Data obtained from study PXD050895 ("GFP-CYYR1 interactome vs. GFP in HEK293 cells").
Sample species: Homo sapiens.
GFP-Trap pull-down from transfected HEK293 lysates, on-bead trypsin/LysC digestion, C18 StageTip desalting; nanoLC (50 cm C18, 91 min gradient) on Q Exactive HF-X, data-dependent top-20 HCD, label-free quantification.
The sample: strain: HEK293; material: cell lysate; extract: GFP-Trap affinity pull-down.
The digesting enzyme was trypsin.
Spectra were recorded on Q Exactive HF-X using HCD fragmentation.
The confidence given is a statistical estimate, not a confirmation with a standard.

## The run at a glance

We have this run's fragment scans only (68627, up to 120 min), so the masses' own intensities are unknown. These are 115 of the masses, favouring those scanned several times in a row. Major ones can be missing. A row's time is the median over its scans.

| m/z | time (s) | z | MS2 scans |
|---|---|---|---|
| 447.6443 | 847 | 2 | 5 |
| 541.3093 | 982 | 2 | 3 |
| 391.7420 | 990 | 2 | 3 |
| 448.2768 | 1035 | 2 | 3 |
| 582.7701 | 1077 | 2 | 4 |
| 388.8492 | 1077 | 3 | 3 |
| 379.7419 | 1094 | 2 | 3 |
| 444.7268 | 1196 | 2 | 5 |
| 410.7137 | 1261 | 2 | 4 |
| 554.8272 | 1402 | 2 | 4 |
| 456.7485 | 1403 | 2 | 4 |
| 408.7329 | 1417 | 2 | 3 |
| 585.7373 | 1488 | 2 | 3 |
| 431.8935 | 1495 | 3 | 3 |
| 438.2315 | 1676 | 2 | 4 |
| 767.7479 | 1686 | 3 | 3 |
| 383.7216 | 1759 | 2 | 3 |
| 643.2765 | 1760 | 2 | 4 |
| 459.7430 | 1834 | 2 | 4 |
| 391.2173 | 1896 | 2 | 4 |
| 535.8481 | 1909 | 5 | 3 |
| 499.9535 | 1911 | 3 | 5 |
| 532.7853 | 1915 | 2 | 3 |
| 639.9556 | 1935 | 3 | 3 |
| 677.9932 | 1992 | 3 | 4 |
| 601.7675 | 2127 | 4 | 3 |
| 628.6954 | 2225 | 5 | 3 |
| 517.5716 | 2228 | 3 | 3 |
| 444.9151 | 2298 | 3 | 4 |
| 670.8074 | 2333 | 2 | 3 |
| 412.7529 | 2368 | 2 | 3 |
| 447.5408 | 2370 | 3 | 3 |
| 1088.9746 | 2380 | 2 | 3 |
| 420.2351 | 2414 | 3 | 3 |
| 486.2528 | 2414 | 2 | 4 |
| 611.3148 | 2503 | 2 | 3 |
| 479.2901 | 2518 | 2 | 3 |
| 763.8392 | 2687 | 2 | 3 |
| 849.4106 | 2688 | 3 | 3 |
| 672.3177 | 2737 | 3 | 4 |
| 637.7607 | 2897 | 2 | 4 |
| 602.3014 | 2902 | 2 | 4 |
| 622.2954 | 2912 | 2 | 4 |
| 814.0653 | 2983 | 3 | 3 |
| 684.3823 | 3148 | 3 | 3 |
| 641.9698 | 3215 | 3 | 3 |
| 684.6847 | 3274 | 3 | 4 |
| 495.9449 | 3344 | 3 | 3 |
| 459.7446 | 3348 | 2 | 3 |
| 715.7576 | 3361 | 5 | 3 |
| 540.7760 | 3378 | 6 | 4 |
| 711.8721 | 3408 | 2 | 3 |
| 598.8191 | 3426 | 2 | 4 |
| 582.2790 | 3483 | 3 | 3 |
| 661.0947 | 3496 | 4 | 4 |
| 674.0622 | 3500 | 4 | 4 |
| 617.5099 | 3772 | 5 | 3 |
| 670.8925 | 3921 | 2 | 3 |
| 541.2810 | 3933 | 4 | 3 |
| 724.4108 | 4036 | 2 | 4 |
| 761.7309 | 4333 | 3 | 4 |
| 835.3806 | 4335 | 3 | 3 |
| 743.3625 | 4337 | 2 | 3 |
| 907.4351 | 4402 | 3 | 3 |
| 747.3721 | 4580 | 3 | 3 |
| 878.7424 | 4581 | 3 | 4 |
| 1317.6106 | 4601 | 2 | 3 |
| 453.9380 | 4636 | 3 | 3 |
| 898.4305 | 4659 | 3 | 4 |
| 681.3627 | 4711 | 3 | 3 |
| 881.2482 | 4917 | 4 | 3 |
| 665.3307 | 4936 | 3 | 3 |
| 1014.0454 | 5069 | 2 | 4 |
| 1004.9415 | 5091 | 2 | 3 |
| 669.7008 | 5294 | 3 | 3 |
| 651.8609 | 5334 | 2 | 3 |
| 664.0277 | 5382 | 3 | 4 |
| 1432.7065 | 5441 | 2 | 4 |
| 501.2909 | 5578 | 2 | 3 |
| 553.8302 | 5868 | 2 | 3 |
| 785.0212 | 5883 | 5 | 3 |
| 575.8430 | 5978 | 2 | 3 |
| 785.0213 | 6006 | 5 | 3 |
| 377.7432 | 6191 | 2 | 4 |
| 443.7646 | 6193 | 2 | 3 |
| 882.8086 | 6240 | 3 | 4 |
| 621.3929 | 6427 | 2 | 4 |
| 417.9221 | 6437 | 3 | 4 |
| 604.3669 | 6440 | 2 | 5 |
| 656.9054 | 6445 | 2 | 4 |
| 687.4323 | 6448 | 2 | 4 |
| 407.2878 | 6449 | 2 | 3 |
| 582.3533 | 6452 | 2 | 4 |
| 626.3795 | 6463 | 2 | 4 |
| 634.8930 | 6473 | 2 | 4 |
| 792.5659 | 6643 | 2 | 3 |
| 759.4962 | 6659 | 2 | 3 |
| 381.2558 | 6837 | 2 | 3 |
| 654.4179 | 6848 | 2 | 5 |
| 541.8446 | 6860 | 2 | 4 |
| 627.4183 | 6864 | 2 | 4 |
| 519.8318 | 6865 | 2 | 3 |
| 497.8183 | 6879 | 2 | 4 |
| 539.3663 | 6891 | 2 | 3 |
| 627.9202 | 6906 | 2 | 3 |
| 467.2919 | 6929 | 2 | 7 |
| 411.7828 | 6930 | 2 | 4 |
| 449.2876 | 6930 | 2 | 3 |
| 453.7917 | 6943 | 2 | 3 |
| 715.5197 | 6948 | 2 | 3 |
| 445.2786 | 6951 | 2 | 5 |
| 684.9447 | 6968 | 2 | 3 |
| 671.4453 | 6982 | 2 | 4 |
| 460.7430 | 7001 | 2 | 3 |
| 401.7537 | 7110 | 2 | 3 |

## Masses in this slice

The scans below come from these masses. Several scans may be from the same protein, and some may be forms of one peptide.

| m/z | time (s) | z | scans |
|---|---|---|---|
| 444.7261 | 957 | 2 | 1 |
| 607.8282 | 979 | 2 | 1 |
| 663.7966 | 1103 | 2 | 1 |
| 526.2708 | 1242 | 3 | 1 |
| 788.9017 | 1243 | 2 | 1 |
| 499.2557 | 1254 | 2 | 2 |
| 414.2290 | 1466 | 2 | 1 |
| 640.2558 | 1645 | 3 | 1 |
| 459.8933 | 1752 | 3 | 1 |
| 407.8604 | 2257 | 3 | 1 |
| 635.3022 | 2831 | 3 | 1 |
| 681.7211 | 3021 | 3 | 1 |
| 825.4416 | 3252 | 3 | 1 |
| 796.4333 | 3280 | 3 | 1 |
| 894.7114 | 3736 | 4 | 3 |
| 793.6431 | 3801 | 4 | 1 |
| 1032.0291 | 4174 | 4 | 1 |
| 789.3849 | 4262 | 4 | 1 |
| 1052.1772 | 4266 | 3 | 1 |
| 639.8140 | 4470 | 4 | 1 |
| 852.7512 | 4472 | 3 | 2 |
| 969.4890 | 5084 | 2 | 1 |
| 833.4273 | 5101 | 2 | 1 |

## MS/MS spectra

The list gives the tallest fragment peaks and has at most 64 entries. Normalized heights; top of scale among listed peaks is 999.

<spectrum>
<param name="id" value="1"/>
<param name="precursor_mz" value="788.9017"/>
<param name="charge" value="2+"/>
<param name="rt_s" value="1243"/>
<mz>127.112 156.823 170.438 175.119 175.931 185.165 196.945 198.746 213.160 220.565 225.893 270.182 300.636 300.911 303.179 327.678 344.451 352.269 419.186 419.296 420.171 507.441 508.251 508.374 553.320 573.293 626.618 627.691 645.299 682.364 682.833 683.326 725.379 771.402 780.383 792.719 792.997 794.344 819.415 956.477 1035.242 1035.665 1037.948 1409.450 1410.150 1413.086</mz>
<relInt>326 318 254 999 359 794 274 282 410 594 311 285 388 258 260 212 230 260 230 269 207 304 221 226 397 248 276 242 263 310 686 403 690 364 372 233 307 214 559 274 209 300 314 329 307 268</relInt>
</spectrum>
Peptide candidates:
1. IVGYSTHHEHLQR | 99%
From: Mitogen-activated protein kinase kinase kinase 4 (MAP3K4, Q9Y6R4)
Interpreted peaks: {"y1": 175.119, "a2": 185.165, "b2": 213.160, "b3": 270.182, "y2": 303.179, "int. EHLQ": 508.251, "y4": 553.320, "y5": 682.364, "y11(2+)": 682.833, "precursor-17(2+)": 780.383, "y6": 819.415, "y7": 956.477}

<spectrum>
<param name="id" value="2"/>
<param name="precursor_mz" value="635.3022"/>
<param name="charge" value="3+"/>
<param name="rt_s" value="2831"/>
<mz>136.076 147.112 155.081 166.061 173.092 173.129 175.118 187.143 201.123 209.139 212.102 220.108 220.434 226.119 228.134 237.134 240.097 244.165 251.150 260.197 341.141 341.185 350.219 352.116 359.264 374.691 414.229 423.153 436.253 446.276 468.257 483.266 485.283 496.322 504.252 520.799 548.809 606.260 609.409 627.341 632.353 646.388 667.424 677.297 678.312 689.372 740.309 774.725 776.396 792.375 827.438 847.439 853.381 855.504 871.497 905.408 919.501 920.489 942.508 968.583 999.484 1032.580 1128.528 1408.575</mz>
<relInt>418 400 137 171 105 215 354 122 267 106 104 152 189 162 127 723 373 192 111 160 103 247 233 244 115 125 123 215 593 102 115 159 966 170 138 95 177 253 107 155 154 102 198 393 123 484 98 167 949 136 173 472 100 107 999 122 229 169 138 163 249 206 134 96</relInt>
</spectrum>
Peptide candidates:
1. [Gln->pyro-Glu]-QQTQHAVEGDCDIHVLK | 99%
From: Alpha-2-HS-glycoprotein (AHSG, P12763, Bos taurus), a common contaminant
Interpreted peaks: {"y1": 147.112, "a2": 212.102, "b2": 240.097, "y2": 260.197, "b3": 341.141, "int. IHV": 350.219, "y3": 359.264, "y7(2+)": 414.229, "y4": 496.322, "b5": 606.260, "y5": 609.409, "b6": 677.297, "y7": 827.438, "b8": 905.408, "y9": 999.484, "y10": 1128.528, "b13": 1408.575}

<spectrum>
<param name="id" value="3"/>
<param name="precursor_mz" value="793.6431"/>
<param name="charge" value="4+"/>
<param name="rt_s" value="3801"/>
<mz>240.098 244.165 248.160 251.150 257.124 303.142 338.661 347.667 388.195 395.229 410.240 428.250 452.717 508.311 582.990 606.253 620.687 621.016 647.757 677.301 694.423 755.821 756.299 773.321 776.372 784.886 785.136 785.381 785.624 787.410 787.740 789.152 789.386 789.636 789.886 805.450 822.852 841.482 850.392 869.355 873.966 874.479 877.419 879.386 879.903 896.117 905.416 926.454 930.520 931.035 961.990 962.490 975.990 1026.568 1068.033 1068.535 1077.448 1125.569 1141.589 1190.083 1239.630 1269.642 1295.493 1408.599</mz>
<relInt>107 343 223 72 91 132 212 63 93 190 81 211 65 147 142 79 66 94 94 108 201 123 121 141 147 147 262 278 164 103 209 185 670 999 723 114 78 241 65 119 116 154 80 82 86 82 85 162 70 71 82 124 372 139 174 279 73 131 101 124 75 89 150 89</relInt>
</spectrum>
Peptide candidates:
1. QQTQHAVEGDCDIHVLKQDGQFSVLFTK | 99%
From: Alpha-2-HS-glycoprotein (AHSG, P12763, Bos taurus), a common contaminant
Interpreted peaks: {"b2-17": 240.098, "y2": 248.160, "int. IH": 251.150, "b2": 257.124, "b5-18(2+)": 303.142, "b6-18(2+)": 338.661, "b6(2+)": 347.667, "b7-18(2+)": 388.195, "y3": 395.229, "b8-18(2+)": 452.717, "y4": 508.311, "y15(3+)": 582.990, "b5-17": 606.253, "y16(3+)": 620.687, "y16(3+) M+1": 621.016, "b12-18(2+)": 647.757, "b6-17": 677.301, "y6": 694.423, "b14-17(2+)": 773.321, "b7-17": 776.372, "precursor-18(4+)": 789.152, "precursor-17(4+)": 789.386, "precursor-17(4+) M+1": 789.636, "precursor-17(4+) M+2": 789.886, "y14(2+)": 805.450, "b15-17(2+)": 822.852, "y7": 841.482, "y15(2+)": 873.966, "b16-17(2+)": 879.386, "y24(3+)": 896.117, "b8-17": 905.416, "b25(3+)": 926.454, "y16(2+)": 930.520, "y9": 1026.568, "b10-17": 1077.448, "y20(2+)": 1125.569, "y10": 1141.589, "y21(2+)": 1190.083, "y22(2+)": 1239.630, "y11": 1269.642, "b12-17": 1295.493, "b13-17": 1408.599}

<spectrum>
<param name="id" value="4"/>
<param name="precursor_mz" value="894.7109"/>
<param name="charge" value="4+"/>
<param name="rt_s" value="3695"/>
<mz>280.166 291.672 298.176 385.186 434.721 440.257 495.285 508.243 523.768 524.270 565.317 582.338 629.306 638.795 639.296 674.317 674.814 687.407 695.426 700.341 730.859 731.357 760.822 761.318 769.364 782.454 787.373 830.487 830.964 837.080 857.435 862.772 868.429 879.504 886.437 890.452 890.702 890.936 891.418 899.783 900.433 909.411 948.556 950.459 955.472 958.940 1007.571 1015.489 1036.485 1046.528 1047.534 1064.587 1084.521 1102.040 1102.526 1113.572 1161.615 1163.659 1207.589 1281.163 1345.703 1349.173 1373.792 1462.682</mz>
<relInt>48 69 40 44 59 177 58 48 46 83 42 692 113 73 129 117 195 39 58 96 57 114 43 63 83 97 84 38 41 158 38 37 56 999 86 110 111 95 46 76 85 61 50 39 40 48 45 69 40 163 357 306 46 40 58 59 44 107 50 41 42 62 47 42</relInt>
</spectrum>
Peptide candidates:
1. HTFSGVASVESSSGEAFHVGKTPIVGQPSIPGGPVR | 99%
From: Alpha-2-HS-glycoprotein (AHSG, P12763, Bos taurus), a common contaminant
Interpreted peaks: {"int. PSI-18": 280.166, "y6(2+)": 291.672, "int. PSI": 298.176, "b8-18(2+)": 385.186, "b9-18(2+)": 434.721, "y9(2+)": 440.257, "y10-18(2+)": 495.285, "b10(2+)": 508.243, "y6-17": 565.317, "y6": 582.338, "b6": 629.306, "b13(2+)": 638.795, "y14(2+)": 687.407, "y7": 695.426, "b7": 700.341, "b8-18": 769.364, "y8": 782.454, "b8": 787.373, "y17(2+)": 830.487, "b9-18": 868.429, "y9": 879.504, "b9": 886.437, "precursor-17(4+)": 890.452, "precursor-17(4+) M+1": 890.702, "b27(3+)": 899.783, "b18(2+)": 909.411, "y19(2+)": 948.556, "b19(2+)": 958.940, "y10": 1007.571, "b10": 1015.489, "y11": 1064.587, "b11-18": 1084.521, "b22(2+)": 1102.040, "b11": 1102.526, "y12": 1163.659, "y26(2+)": 1281.163, "y27(2+)": 1345.703, "b27(2+)": 1349.173, "y14": 1373.792}

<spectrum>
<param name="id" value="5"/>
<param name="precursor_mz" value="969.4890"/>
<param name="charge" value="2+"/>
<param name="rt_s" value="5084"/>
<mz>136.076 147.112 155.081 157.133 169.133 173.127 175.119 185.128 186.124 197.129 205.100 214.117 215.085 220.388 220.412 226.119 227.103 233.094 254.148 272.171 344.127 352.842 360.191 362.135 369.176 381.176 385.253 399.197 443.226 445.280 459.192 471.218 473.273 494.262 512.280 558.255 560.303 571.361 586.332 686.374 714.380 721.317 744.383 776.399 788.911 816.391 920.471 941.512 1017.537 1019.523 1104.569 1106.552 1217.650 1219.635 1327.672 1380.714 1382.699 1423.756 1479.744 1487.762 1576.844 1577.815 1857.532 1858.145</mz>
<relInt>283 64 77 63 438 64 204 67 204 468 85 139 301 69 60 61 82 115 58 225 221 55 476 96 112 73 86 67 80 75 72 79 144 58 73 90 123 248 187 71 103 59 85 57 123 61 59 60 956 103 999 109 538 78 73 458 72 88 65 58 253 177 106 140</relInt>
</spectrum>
Peptide candidates:
1. MTEPVYLSPSFDSVLPR | 99%
From: tRNA (cytosine(72)-C(5))-methyltransferase NSUN6 (NSUN6, Q8TEA1)
Interpreted peaks: {"Imm-Y": 136.076, "int. PV-28": 169.133, "y1": 175.119, "int. PV": 197.129, "a2": 205.100, "b2-18": 215.085, "int. EP": 227.103, "b2": 233.094, "y2": 272.171, "b3-18": 344.127, "int. PVY": 360.191, "b3": 362.135, "y3": 385.253, "b4": 459.192, "int. PVYL": 473.273, "b5": 558.255, "int. PVYLS": 560.303, "y5": 571.361, "y6": 686.374, "b6": 721.317, "y14(2+)": 788.911, "b7-18": 816.391, "y8": 920.471, "y9": 1017.537, "y10": 1104.569, "y11": 1217.650, "y12": 1380.714, "y14": 1576.844}

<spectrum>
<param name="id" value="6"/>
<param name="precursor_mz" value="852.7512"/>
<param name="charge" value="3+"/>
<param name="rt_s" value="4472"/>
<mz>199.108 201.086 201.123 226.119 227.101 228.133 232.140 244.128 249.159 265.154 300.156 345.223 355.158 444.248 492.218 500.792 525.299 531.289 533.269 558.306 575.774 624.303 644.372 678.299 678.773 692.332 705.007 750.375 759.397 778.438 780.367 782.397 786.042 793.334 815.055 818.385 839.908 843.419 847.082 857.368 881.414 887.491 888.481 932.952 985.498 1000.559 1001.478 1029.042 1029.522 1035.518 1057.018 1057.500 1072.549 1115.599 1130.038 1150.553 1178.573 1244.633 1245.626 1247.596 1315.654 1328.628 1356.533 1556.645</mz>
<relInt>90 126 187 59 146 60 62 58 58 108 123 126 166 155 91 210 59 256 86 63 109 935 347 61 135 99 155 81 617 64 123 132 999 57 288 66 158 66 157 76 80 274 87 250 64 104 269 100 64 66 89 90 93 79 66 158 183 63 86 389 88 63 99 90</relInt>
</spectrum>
Peptide candidates:
1. ISPEQHWDFTAEDLKDLGEIGR | 99%
From: Dual specificity mitogen-activated protein kinase kinase 4 (MAP2K4, P45985)
Interpreted peaks: {"int. PE-28": 199.108, "int. AE": 201.086, "b2": 201.123, "int. PE": 227.101, "y2": 232.140, "int. KD": 244.128, "int. LGE": 300.156, "y3": 345.223, "int. PEQ": 355.158, "y8(2+)": 444.248, "int. PEQH": 492.218, "y9(2+)": 500.792, "y5": 531.289, "y10(2+)": 558.306, "y6": 644.372, "int. PEQHW": 678.299, "b6": 692.332, "y7": 759.397, "y14(2+)": 782.397, "y20(3+)": 786.042, "y21(3+)": 815.055, "y15(2+)": 839.908, "precursor-17(3+)": 847.082, "y8": 887.491, "y16(2+)": 932.952, "y9": 1000.559, "y17(2+)": 1001.478, "y18-17(2+)": 1057.018, "y10": 1115.599, "y19(2+)": 1130.038, "y20(2+)": 1178.573, "y11": 1244.633, "y11 M+1": 1245.626, "b13": 1556.645}

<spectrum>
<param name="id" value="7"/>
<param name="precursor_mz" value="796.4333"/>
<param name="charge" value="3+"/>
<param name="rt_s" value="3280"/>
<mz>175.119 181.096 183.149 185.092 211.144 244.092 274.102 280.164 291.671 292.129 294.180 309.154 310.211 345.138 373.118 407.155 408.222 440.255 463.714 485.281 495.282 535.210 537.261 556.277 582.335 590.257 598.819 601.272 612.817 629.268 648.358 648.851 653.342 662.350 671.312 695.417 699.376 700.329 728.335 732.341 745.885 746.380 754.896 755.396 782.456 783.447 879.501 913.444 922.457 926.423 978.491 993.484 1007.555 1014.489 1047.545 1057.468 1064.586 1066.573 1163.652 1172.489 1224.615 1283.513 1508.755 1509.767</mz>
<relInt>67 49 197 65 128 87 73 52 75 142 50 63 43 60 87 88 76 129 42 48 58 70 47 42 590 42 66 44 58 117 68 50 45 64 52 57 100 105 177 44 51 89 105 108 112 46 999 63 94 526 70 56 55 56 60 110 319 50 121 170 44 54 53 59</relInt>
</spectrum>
Relative to scan 4, the neutral mass is about 1188.54 Da lighter. Shared peaks include that scan's y6(2+), y7, y8, y9, y9(2+), y10, y11 and y12. Moved by the same mass, divided by the ion's charge: that scan's b27(2+) to 754.896 (b15(2+) here).
Peptide candidates:
1. SGEAFHVGKTPIVGQPSIPGGPVR | 99%
From: Alpha-2-HS-glycoprotein (AHSG, P12763, Bos taurus), a common contaminant
Interpreted peaks: {"y1": 175.119, "int. PI-28": 183.149, "int. PS": 185.092, "int. PI": 211.144, "b3": 274.102, "y6(2+)": 291.671, "int. PGGP": 309.154, "int. PIV": 310.211, "b4": 345.138, "int. PGGPV": 408.222, "y9(2+)": 440.255, "y5": 485.281, "y10-18(2+)": 495.282, "b11(2+)": 556.277, "y6": 582.335, "a6": 601.272, "b12(2+)": 612.817, "b6": 629.268, "b13-18(2+)": 653.342, "b13(2+)": 662.350, "y7": 695.417, "b7": 728.335, "b15-18(2+)": 745.885, "b15-17(2+)": 746.380, "b15(2+)": 754.896, "b15(2+) M+1": 755.396, "y8": 782.456, "y9": 879.501, "b9": 913.444, "y10": 1007.555, "b10": 1014.489, "y11-17": 1047.545, "y11": 1064.586, "y12": 1163.652, "b12": 1224.615}

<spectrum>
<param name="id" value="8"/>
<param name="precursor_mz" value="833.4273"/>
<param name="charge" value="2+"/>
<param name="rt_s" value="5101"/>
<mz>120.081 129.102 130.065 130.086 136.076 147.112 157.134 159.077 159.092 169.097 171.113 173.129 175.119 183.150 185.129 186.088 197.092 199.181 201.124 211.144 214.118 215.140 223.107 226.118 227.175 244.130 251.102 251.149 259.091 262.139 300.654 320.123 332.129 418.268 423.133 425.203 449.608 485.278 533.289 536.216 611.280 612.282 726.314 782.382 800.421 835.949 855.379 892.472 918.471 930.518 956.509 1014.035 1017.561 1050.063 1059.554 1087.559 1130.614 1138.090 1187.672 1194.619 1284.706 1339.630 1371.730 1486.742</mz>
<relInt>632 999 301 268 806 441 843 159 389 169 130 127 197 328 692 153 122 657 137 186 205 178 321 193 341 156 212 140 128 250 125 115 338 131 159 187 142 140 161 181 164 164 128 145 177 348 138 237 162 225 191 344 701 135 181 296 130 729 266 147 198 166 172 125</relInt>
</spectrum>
Peptide candidates:
1. LCDFGISGQLVDSIAK | 99%
From: Dual specificity mitogen-activated protein kinase kinase 4 (MAP2K4, P45985)
Interpreted peaks: {"Imm-F": 120.081, "y1-18": 129.102, "y1-17": 130.086, "y1": 147.112, "y2-17": 201.124, "int. DFG": 320.123, "b3": 332.129, "y4": 418.268, "int. CDFG": 423.133, "y5": 533.289, "b5": 536.216, "y9": 930.518, "y10": 1017.561, "y12": 1187.672}

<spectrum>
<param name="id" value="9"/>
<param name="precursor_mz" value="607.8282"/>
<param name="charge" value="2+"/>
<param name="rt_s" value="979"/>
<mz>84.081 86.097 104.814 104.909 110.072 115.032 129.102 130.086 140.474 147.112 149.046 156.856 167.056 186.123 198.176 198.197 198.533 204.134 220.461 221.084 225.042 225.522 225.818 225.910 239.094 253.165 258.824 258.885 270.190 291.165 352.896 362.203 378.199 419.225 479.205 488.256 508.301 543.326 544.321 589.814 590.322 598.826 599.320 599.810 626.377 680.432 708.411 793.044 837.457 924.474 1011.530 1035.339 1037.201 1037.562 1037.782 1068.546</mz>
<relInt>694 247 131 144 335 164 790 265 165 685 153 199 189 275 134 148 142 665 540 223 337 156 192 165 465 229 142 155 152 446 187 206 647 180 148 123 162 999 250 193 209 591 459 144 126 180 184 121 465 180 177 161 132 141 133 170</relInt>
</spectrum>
Peptide candidates:
1. LRTHSIESSGK | 99%
From: Dual specificity mitogen-activated protein kinase kinase 4 (MAP2K4, P45985)
Interpreted peaks: {"Imm-K-17": 84.081, "Imm-L/I": 86.097, "Imm-H": 110.072, "y1-18": 129.102, "y1-17": 130.086, "y1": 147.112, "y2-18": 186.123, "y2": 204.134, "b2-17": 253.165, "b2": 270.190, "y3": 291.165, "y4": 378.199, "b7(2+)": 419.225, "b4": 508.301, "precursor-18(2+)": 598.826, "precursor-17(2+)": 599.320, "b6": 708.411, "b7": 837.457, "b8": 924.474, "b9": 1011.530, "b10": 1068.546}

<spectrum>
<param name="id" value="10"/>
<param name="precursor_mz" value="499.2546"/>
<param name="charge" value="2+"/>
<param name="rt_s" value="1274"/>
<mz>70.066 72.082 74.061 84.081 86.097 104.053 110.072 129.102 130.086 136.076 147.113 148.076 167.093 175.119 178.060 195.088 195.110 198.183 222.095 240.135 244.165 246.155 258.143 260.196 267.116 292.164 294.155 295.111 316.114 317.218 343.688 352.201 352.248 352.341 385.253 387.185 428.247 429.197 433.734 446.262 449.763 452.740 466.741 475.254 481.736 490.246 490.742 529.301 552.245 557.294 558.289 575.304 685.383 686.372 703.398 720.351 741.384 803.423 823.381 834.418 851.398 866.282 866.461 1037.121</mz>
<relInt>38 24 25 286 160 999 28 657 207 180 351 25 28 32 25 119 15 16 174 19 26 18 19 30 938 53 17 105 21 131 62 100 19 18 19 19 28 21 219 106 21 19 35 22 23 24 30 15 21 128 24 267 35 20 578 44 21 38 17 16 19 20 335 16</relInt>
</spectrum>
Peptide candidates:
1. MYKEEGLK | 99%
From: Solute carrier family 25 member 3 (SLC25A3, Q00325)
Interpreted peaks: {"Imm-K-17": 84.081, "Imm-L/I": 86.097, "Imm-M": 104.053, "y1-18": 129.102, "y1-17": 130.086, "Imm-Y": 136.076, "y1": 147.113, "int. KE-18": 240.135, "int. KE": 258.143, "y2": 260.196, "a2": 267.116, "int. YK": 292.164, "b2": 295.111, "int. EEG": 316.114, "y3": 317.218, "y6-17(2+)": 343.688, "y6(2+)": 352.201, "int. KEE": 387.185, "y4-18": 428.247, "int. EEGL": 429.197, "y7(2+)": 433.734, "y4": 446.262, "precursor-18(2+)": 490.246, "precursor-17(2+)": 490.742, "b4": 552.245, "y5-18": 557.294, "y5": 575.304, "y6-18": 685.383, "y6-17": 686.372, "y6": 703.398, "b7": 851.398, "y7": 866.461}

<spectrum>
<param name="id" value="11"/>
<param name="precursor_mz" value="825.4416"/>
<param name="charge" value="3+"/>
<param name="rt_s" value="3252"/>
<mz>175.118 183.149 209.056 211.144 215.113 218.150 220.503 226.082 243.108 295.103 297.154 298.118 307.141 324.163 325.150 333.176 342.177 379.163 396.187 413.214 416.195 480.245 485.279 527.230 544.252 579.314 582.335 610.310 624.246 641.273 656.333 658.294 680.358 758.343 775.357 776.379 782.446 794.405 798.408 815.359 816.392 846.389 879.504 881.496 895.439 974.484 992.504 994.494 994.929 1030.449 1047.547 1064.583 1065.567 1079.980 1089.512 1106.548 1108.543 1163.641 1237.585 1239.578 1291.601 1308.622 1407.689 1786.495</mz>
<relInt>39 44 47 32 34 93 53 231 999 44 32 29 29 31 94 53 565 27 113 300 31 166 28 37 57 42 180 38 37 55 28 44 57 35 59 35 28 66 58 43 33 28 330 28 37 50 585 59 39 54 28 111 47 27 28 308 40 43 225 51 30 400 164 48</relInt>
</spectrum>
Relative to scan 7, the neutral mass is about 87.02 Da heavier. Shared peaks include that scan's y1, y5, y6, y8, y9, y11 and y12. Moved by the same mass, divided by the ion's charge: that scan's b7 to 815.359 (b8 here), b12(2+) to 656.333 (b13(2+) here), b15(2+) to 798.408 (b16(2+) here).
Peptide candidates:
1. SSGEAFHVGKTPIVGQPSIPGGPVR | 90%
From: Alpha-2-HS-glycoprotein (AHSG, P12763, Bos taurus), a common contaminant
Interpreted peaks: {"y1": 175.118, "y5": 485.279, "y6": 582.335, "b13(2+)": 656.333, "y8": 782.446, "b16(2+)": 798.408, "b8": 815.359, "y9": 879.504, "y11-17": 1047.547, "y11": 1064.583, "y12": 1163.641}

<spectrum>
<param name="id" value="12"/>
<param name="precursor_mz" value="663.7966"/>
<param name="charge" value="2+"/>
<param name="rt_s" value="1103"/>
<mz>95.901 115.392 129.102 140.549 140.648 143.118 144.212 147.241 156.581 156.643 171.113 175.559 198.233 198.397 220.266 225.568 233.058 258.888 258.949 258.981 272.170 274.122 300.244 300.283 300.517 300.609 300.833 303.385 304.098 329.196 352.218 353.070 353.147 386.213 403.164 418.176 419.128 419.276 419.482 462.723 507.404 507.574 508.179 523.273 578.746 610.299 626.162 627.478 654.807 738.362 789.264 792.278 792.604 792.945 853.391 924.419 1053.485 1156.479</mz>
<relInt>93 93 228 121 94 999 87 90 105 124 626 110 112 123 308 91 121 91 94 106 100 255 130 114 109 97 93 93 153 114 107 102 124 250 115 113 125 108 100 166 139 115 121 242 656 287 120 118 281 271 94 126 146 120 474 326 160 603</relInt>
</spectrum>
Peptide candidates:
1. AVCEADQSHGGPR | 99%
From: TRAF-type zinc finger domain-containing protein 1 (TRAFD1, O14545)
Interpreted peaks: {"a2": 143.118, "b2": 171.113, "int. CE": 233.058, "y2": 272.170, "b3": 274.122, "int. CEA": 304.098, "y3": 329.196, "y4": 386.213, "b4": 403.164, "y9(2+)": 462.723, "y5": 523.273, "y11(2+)": 578.746, "y6": 610.299, "y7": 738.362, "y8": 853.391, "y9": 924.419, "y10": 1053.485, "y11": 1156.479}

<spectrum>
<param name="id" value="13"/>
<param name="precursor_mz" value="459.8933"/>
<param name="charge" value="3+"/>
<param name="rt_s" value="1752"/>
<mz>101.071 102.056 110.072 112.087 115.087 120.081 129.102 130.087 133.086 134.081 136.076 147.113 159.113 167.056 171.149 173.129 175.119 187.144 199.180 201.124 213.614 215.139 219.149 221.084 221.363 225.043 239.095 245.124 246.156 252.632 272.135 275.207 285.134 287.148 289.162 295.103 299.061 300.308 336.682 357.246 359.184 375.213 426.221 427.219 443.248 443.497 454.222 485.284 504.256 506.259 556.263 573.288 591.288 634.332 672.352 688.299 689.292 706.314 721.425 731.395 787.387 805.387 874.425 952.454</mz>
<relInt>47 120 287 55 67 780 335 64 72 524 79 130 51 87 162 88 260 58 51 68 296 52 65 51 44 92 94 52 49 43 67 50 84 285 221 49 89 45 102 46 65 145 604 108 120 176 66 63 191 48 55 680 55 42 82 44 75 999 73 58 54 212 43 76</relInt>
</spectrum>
Peptide candidates:
1. RAFESDVFHNR | 99%
From: TRAF-type zinc finger domain-containing protein 1 (TRAFD1, O14545)
Interpreted peaks: {"Imm-E": 102.056, "Imm-H": 110.072, "Imm-R-17": 112.087, "Imm-F": 120.081, "y1": 175.119, "y3(2+)": 213.614, "b4(2+)": 252.632, "y2-17": 272.135, "int. FH": 285.134, "y4(2+)": 287.148, "y2": 289.162, "y5(2+)": 336.682, "b3": 375.213, "y3": 426.221, "precursor-17(3+)": 454.222, "b4": 504.256, "y4-17": 556.263, "y4": 573.288, "b5": 591.288, "y5": 672.352, "b6-18": 688.299, "b6-17": 689.292, "b6": 706.314, "y6": 787.387, "b7": 805.387, "b8": 952.454}

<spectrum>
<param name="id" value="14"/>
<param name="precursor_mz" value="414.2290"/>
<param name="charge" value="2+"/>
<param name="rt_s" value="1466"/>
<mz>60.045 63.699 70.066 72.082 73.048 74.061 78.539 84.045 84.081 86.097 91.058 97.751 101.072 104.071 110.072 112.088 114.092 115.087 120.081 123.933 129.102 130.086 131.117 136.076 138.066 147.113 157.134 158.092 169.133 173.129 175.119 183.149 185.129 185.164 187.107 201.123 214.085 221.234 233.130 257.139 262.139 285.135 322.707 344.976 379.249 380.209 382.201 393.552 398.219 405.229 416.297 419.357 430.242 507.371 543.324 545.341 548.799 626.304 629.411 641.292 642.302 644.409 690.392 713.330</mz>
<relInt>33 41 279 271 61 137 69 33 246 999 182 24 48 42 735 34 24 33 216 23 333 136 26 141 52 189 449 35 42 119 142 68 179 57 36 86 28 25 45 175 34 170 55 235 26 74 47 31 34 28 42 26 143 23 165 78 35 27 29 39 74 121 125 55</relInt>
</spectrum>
Peptide candidates:
1. HFLPASR | 95%
From: Kinesin-like protein KIF22 (KIF22, Q14807)
Interpreted peaks: {"Imm-S": 60.045, "Imm-P": 70.066, "Imm-L/I": 86.097, "Imm-H": 110.072, "Imm-R-17": 112.088, "Imm-F": 120.081, "y1-17": 158.092, "y1": 175.119, "a2": 257.139, "b2": 285.135, "b3-18": 380.209, "b3": 398.219, "precursor-18(2+)": 405.229, "y4": 430.242, "y5": 543.324, "y6": 690.392}

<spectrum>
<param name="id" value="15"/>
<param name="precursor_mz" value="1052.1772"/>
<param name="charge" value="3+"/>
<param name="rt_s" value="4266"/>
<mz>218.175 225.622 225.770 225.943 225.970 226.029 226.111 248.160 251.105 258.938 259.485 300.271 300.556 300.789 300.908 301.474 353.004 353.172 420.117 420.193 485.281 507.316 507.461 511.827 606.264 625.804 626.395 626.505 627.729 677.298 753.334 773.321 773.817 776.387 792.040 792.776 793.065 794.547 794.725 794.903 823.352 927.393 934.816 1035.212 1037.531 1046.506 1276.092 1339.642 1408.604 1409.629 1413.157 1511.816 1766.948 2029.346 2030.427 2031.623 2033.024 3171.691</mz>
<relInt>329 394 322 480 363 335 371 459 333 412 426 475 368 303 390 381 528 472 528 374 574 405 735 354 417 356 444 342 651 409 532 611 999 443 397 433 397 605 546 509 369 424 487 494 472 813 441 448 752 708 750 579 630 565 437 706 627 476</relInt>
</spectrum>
Against scan 2, the neutral mass is about 1250.63 Da heavier. The peaks in common include scan 2's b5, b6 and b13.
Peptide candidates:
1. [Gln->pyro-Glu]-QQTQHAVEGDCDIHVLKQDGQFSVLFTK | 60%
From: Alpha-2-HS-glycoprotein (AHSG, P12763, Bos taurus), a common contaminant, if the peptide is right
Interpreted peaks: {"y2": 248.160, "y8(2+)": 485.281, "b5": 606.264, "b6": 677.298, "b14(2+)": 773.321, "b14(2+) M+1": 773.817, "precursor-17(3+)": 1046.506, "b13": 1408.604}

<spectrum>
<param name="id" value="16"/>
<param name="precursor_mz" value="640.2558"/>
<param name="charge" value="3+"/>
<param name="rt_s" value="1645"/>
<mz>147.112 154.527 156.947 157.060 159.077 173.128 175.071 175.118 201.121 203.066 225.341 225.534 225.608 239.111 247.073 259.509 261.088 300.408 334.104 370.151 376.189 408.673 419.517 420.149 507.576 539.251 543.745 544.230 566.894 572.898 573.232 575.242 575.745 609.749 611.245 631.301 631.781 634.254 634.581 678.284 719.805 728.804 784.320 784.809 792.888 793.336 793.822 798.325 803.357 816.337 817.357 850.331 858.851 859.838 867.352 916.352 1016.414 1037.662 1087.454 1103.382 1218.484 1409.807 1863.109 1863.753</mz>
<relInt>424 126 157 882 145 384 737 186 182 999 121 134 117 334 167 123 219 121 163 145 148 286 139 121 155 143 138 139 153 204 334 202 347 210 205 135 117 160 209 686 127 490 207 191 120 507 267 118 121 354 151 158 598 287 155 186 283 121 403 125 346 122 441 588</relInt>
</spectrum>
Peptide candidates:
1. SDMETHMAAE[Dehydrated]H[Oxidation]CQVTCK | 40%
2. SDMETHM[Oxidation]AAE[Dehydrated]HCQVTCK | 25%
3. SDMETHM[Oxidation]AAEHCQVT[Dehydrated]CK | 20%
Positional isomers that this scan does not fully resolve.
From: TRAF-type zinc finger domain-containing protein 1 (TRAFD1, O14545), if the peptide is right
Interpreted peaks, assuming the first: {"y1": 147.112, "int. VT-28": 173.128, "a2": 175.071, "int. VT": 201.121, "b2": 203.066, "int. TH": 239.111, "int. DM": 247.073, "int. ME": 261.088, "b3": 334.104, "int. THM": 370.151, "y7-18(2+)": 408.673, "y10(2+)": 544.230, "y15(3+)": 572.898, "y15(3+) M+1": 573.232, "y11(2+)": 609.749, "precursor-18(3+)": 634.254, "precursor-17(3+)": 634.581, "y12(2+)": 678.284, "y13-18(2+)": 719.805, "y13(2+)": 728.804, "y14-18(2+)": 784.320, "b14(2+)": 784.809, "y14(2+)": 793.336, "y7-18": 816.337, "y15-17(2+)": 850.331, "y15(2+)": 858.851, "y16(2+)": 916.352, "y9": 1016.414, "y10": 1087.454, "y11": 1218.484}

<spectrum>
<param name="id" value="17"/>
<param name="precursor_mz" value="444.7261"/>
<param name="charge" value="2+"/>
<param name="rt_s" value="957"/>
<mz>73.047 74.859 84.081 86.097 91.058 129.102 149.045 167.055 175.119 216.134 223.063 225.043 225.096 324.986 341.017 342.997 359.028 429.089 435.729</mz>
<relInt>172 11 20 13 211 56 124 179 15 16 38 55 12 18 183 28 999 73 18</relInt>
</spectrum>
Peptide candidates: no confident match

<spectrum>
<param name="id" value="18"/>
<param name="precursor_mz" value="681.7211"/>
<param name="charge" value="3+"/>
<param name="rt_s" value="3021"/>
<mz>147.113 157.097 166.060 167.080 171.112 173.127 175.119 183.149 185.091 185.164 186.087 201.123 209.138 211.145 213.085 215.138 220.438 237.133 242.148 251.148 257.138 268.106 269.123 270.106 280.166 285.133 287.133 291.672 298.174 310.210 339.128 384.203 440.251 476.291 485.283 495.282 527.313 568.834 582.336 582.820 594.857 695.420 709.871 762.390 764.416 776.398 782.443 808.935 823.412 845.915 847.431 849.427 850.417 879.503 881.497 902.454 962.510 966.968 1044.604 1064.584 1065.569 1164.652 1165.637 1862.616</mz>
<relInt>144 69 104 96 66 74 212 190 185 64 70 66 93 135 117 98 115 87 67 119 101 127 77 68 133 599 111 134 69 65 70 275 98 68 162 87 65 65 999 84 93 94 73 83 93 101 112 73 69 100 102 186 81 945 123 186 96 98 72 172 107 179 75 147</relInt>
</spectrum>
Relative to scan 7, this peptide measures about 344.14 Da lighter. Shared peaks include scan 7's y1, y5, y6, y6(2+), y7, y9, y9(2+) and y11. Shifted by that mass: that scan's b6 to 285.133 (b2 here), b7 to 384.203 (b3 here).
Peptide candidates:
1. FHVGKTPIVGQPSIPGGPVR | 90%
From: Alpha-2-HS-glycoprotein (AHSG, P12763, Bos taurus), a common contaminant
Interpreted peaks: {"int. VG": 157.097, "int. PS-18": 167.080, "int. SI-28": 173.127, "y1": 175.119, "int. PI-28": 183.149, "int. PS": 185.091, "int. GQ": 186.087, "int. SI": 201.123, "int. HV-28": 209.138, "int. PI": 211.145, "int. HV": 237.133, "a2": 257.138, "int. PSI-18": 280.166, "b2": 285.133, "y6(2+)": 291.672, "int. PSI": 298.174, "int. PIV": 310.210, "b3": 384.203, "y9(2+)": 440.251, "y5": 485.283, "y10-18(2+)": 495.282, "y6": 582.336, "y7": 695.420, "y9": 879.503, "y11": 1064.584, "b11": 1164.652}

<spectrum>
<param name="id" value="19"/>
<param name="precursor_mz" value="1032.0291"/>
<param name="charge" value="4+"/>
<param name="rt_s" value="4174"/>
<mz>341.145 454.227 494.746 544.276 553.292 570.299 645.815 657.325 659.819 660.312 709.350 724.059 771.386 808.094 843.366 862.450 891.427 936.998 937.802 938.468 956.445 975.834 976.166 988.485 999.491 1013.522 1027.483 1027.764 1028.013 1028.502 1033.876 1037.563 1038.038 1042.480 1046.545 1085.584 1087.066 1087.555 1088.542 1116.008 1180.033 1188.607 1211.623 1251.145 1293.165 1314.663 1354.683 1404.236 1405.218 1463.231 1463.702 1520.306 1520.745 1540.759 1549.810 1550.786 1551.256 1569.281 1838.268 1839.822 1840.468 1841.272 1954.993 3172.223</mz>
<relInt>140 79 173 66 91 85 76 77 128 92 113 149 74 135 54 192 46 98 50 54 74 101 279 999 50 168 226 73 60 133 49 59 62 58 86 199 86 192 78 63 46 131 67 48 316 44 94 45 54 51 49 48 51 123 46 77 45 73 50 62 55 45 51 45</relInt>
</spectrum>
Peptide candidates:
1. NRDSQNGAIAPGHVSVIRPPQNLYPENIVPSFSPGPSGR | 90%
From: TRAF-type zinc finger domain-containing protein 1 (TRAFD1, O14545)
Interpreted peaks: {"int. PEN": 341.145, "int. PENI": 454.227, "y10(2+)": 494.746, "y11(2+)": 544.276, "y6": 570.299, "y7": 657.325, "b13(2+)": 659.819, "b14(2+)": 709.350, "b23(3+)": 808.094, "b8": 843.366, "b24(3+)": 862.450, "y9": 891.427, "b18(2+)": 936.998, "b26(3+)": 937.802, "b9": 956.445, "b27(3+)": 975.834, "b27(3+) M+1": 976.166, "y10": 988.485, "a10": 999.491, "b28(3+)": 1013.522, "b10": 1027.483, "precursor-17(4+)": 1027.764, "precursor-17(4+) M+1": 1028.013, "b29(3+)": 1046.545, "y11": 1087.555, "b23(2+)": 1211.623, "b24(2+)": 1293.165, "y13": 1314.663, "y26(2+)": 1404.236, "b27(2+)": 1463.231, "y15": 1540.759, "y29(2+)": 1549.810}

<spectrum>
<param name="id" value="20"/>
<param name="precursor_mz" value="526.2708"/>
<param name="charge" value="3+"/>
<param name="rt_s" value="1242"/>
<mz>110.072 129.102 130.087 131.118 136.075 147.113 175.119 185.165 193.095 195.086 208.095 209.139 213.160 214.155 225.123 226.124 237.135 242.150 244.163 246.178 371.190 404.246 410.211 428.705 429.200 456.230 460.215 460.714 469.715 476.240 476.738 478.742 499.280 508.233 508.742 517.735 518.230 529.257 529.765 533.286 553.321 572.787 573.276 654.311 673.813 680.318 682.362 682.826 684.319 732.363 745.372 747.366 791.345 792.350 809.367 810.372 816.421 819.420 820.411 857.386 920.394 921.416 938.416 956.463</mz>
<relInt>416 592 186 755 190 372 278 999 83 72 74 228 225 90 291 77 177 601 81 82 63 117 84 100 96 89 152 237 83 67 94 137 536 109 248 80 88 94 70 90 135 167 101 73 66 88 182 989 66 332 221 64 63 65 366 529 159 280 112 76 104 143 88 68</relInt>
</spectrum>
Same neutral mass as scan 1, in a different charge state and at about the same time. Recurring here: scan 1's b2, y1, y4, y5, y6, y7 and y11(2+).
Peptide candidates:
1. IVGYSTHHEHLQR | 99%
From: Mitogen-activated protein kinase kinase kinase 4 (MAP3K4, Q9Y6R4)
Interpreted peaks: {"Imm-H": 110.072, "Imm-Y": 136.075, "y1": 175.119, "a2": 185.165, "b2": 213.160, "y6(2+)": 410.211, "y7(2+)": 478.742, "y4": 553.321, "y9(2+)": 572.787, "y10(2+)": 654.311, "y11-18(2+)": 673.813, "y5": 682.362, "y11(2+)": 682.826, "y12(2+)": 732.363, "y6": 819.420, "y7": 956.463}

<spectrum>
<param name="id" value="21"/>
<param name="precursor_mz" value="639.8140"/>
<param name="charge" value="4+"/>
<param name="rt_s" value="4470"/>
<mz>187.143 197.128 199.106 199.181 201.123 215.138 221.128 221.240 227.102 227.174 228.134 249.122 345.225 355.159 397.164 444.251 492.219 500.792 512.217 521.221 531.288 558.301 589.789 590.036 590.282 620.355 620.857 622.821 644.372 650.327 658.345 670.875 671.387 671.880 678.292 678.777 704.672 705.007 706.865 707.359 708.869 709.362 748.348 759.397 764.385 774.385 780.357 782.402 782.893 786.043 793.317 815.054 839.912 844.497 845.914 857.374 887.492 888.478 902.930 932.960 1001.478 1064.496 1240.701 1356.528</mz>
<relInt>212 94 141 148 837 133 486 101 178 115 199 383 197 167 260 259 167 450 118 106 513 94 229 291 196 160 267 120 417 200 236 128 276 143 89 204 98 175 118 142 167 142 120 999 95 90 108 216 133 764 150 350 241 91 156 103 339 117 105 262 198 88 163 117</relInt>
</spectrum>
The same neutral mass as scan 6, at another charge and at about the same time. Recurring here: that scan's y9(2+), y10(2+), y14(2+), y15(2+), y16(2+), y17(2+), y20(3+) and y21(3+).
Peptide candidates:
1. ISPEQHWDFTAEDLKDLGEIGR | 99%
From: Dual specificity mitogen-activated protein kinase kinase 4 (MAP2K4, P45985)
Interpreted peaks: {"int. PE-28": 199.106, "b2": 201.123, "int. FT-28": 221.128, "int. PE": 227.102, "int. FT": 249.122, "y3": 345.225, "int. PEQ": 355.159, "y8(2+)": 444.251, "int. PEQH": 492.219, "y9(2+)": 500.792, "y5": 531.288, "y10(2+)": 558.301, "y20(4+)": 589.789, "y20(4+) M+1": 590.036, "y20(4+) M+2": 590.282, "y11(2+)": 622.821, "y6": 644.372, "y12(2+)": 658.345, "y13(2+)": 708.869, "y7": 759.397, "y14(2+)": 782.402, "y20(3+)": 786.043, "y21(3+)": 815.054, "y15(2+)": 839.912, "y8": 887.492, "y16(2+)": 932.960, "y17(2+)": 1001.478}

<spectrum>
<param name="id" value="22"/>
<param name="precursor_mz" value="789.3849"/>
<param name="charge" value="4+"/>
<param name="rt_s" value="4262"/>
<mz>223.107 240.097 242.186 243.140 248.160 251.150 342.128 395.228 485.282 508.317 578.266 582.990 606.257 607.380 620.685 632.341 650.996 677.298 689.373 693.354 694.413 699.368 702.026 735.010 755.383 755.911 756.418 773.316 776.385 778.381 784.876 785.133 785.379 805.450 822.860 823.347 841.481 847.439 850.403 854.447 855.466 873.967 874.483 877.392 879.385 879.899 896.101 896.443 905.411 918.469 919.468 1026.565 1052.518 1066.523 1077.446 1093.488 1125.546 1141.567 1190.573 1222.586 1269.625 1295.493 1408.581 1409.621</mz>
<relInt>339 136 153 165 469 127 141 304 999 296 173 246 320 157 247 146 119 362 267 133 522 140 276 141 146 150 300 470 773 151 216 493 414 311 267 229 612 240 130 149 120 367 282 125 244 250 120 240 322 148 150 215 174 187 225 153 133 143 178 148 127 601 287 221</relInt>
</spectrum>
Against scan 3, the neutral mass is about 17.03 Da lighter. The peaks in common include that scan's y10, y11, y14(2+), y15(2+), y15(3+), y16(3+), y20(2+) and y24(3+). Moved by the same mass: that scan's b2 to 240.097.
Peptide candidates:
1. [Gln->pyro-Glu]-QQTQHAVEGDCDIHVLKQDGQFSVLFTK | 99%
From: Alpha-2-HS-glycoprotein (AHSG, P12763, Bos taurus), a common contaminant
Interpreted peaks: {"b2": 240.097, "int. LK": 242.186, "y2": 248.160, "int. IH": 251.150, "y3": 395.228, "y8(2+)": 485.282, "y4": 508.317, "a5": 578.266, "y15(3+)": 582.990, "b5": 606.257, "y5": 607.380, "y16(3+)": 620.685, "b6": 677.298, "y18(3+)": 693.354, "y6": 694.413, "y12(2+)": 699.368, "y13(2+)": 755.911, "b14(2+)": 773.316, "precursor-18(4+)": 784.876, "precursor-17(4+)": 785.133, "precursor-17(4+) M+1": 785.379, "y14(2+)": 805.450, "b15(2+)": 822.860, "y7": 841.481, "y15(2+)": 873.967, "b16(2+)": 879.385, "y24(3+)": 896.101, "y24(3+) M+1": 896.443, "b8": 905.411, "y9": 1026.565, "b10": 1077.446, "b20(2+)": 1093.488, "y20(2+)": 1125.546, "y10": 1141.567, "y11": 1269.625, "b12": 1295.493, "b13": 1408.581}

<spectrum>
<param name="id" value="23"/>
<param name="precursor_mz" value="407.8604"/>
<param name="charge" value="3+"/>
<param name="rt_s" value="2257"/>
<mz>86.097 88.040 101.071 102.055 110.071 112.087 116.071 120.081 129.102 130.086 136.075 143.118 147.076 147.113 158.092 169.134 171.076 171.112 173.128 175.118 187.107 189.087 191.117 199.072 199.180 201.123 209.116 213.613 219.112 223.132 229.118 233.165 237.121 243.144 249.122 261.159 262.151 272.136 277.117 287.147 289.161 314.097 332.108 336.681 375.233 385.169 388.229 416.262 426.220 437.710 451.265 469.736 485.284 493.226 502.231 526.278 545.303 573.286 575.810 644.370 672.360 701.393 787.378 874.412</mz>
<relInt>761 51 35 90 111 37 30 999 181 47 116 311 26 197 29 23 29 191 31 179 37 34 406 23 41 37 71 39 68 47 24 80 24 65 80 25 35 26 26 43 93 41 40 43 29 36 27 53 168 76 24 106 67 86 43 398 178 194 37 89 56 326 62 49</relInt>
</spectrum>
Against scan 13, the neutral mass is about 156.10 Da lighter. The peaks in common include scan 13's y2, y3, y3(2+), y4, y4(2+), y5, y5(2+) and y6. Shifted by that mass: scan 13's b3 to 219.112 (b2 here).
Peptide candidates:
1. AFESDVFHNR | 99%
From: TRAF-type zinc finger domain-containing protein 1 (TRAFD1, O14545)
Interpreted peaks: {"Imm-D": 88.040, "Imm-E": 102.055, "Imm-H": 110.071, "Imm-R-17": 112.087, "Imm-F": 120.081, "y1-17": 158.092, "y1": 175.118, "a2": 191.117, "y3(2+)": 213.613, "b2": 219.112, "y2-17": 272.136, "y4(2+)": 287.147, "y2": 289.161, "int. ESD-18": 314.097, "int. ESD": 332.108, "y5(2+)": 336.681, "y3": 426.220, "y7(2+)": 437.710, "y8-18(2+)": 493.226, "y8(2+)": 502.231, "y4": 573.286, "y5": 672.360, "y6": 787.378, "y7": 874.412}

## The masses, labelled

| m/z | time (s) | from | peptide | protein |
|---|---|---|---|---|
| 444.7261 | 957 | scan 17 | unlabelled | - |
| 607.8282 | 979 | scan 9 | LRTHSIESSGK | MAP2K4 |
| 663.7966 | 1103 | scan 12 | AVCEADQSHGGPR | TRAFD1 |
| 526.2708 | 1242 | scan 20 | IVGYSTHHEHLQR | MAP3K4 |
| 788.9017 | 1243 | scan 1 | IVGYSTHHEHLQR | MAP3K4 |
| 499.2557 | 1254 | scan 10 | MYKEEGLK | SLC25A3 |
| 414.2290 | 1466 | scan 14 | HFLPASR | KIF22 |
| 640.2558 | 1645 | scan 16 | SDMETHMAAE[Dehydrated]H[Oxidation]CQVTCK (only a guess) | TRAFD1, if the peptide is right |
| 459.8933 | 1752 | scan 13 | RAFESDVFHNR | TRAFD1 |
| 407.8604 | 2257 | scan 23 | AFESDVFHNR | TRAFD1 |
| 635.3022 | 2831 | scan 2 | [Gln->pyro-Glu]-QQTQHAVEGDCDIHVLK | AHSG of Bos taurus, a contaminant |
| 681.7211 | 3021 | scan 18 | FHVGKTPIVGQPSIPGGPVR | AHSG of Bos taurus, a contaminant |
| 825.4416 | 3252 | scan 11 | SSGEAFHVGKTPIVGQPSIPGGPVR | AHSG of Bos taurus, a contaminant |
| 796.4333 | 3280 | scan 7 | SGEAFHVGKTPIVGQPSIPGGPVR | AHSG of Bos taurus, a contaminant |
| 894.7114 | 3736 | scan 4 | HTFSGVASVESSSGEAFHVGKTPIVGQPSIPGGPVR | AHSG of Bos taurus, a contaminant |
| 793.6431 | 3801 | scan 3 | QQTQHAVEGDCDIHVLKQDGQFSVLFTK | AHSG of Bos taurus, a contaminant |
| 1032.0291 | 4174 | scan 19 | NRDSQNGAIAPGHVSVIRPPQNLYPENIVPSFSPGPSGR | TRAFD1 |
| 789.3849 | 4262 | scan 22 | [Gln->pyro-Glu]-QQTQHAVEGDCDIHVLKQDGQFSVLFTK | AHSG of Bos taurus, a contaminant |
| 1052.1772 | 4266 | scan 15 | [Gln->pyro-Glu]-QQTQHAVEGDCDIHVLKQDGQFSVLFTK (uncertain) | AHSG of Bos taurus, a contaminant, if the peptide is right |
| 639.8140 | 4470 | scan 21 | ISPEQHWDFTAEDLKDLGEIGR | MAP2K4 |
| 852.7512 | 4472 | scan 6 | ISPEQHWDFTAEDLKDLGEIGR | MAP2K4 |
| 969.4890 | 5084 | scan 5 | MTEPVYLSPSFDSVLPR | NSUN6 |
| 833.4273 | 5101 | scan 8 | LCDFGISGQLVDSIAK | MAP2K4 |

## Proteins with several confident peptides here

- Scans 2, 3, 4, 7, 11, 18 and 22: 6 peptides of Alpha-2-HS-glycoprotein (AHSG, P12763, Bos taurus), a common contaminant. These scans cover residues 104-131 and 313-348 of its 359 residues. Scan 15 may belong here too.
- Scans 6, 8, 9 and 21: 3 peptides of Dual specificity mitogen-activated protein kinase kinase 4 (MAP2K4, P45985). These scans cover residues 76-86, 89-110 and 245-260 of its 399 residues.
- Scans 12, 13, 19 and 23: 4 peptides of TRAF-type zinc finger domain-containing protein 1 (TRAFD1, O14545). These scans cover residues 187-197, 265-277 and 498-536 of its 582 residues. Scan 16 may belong here too.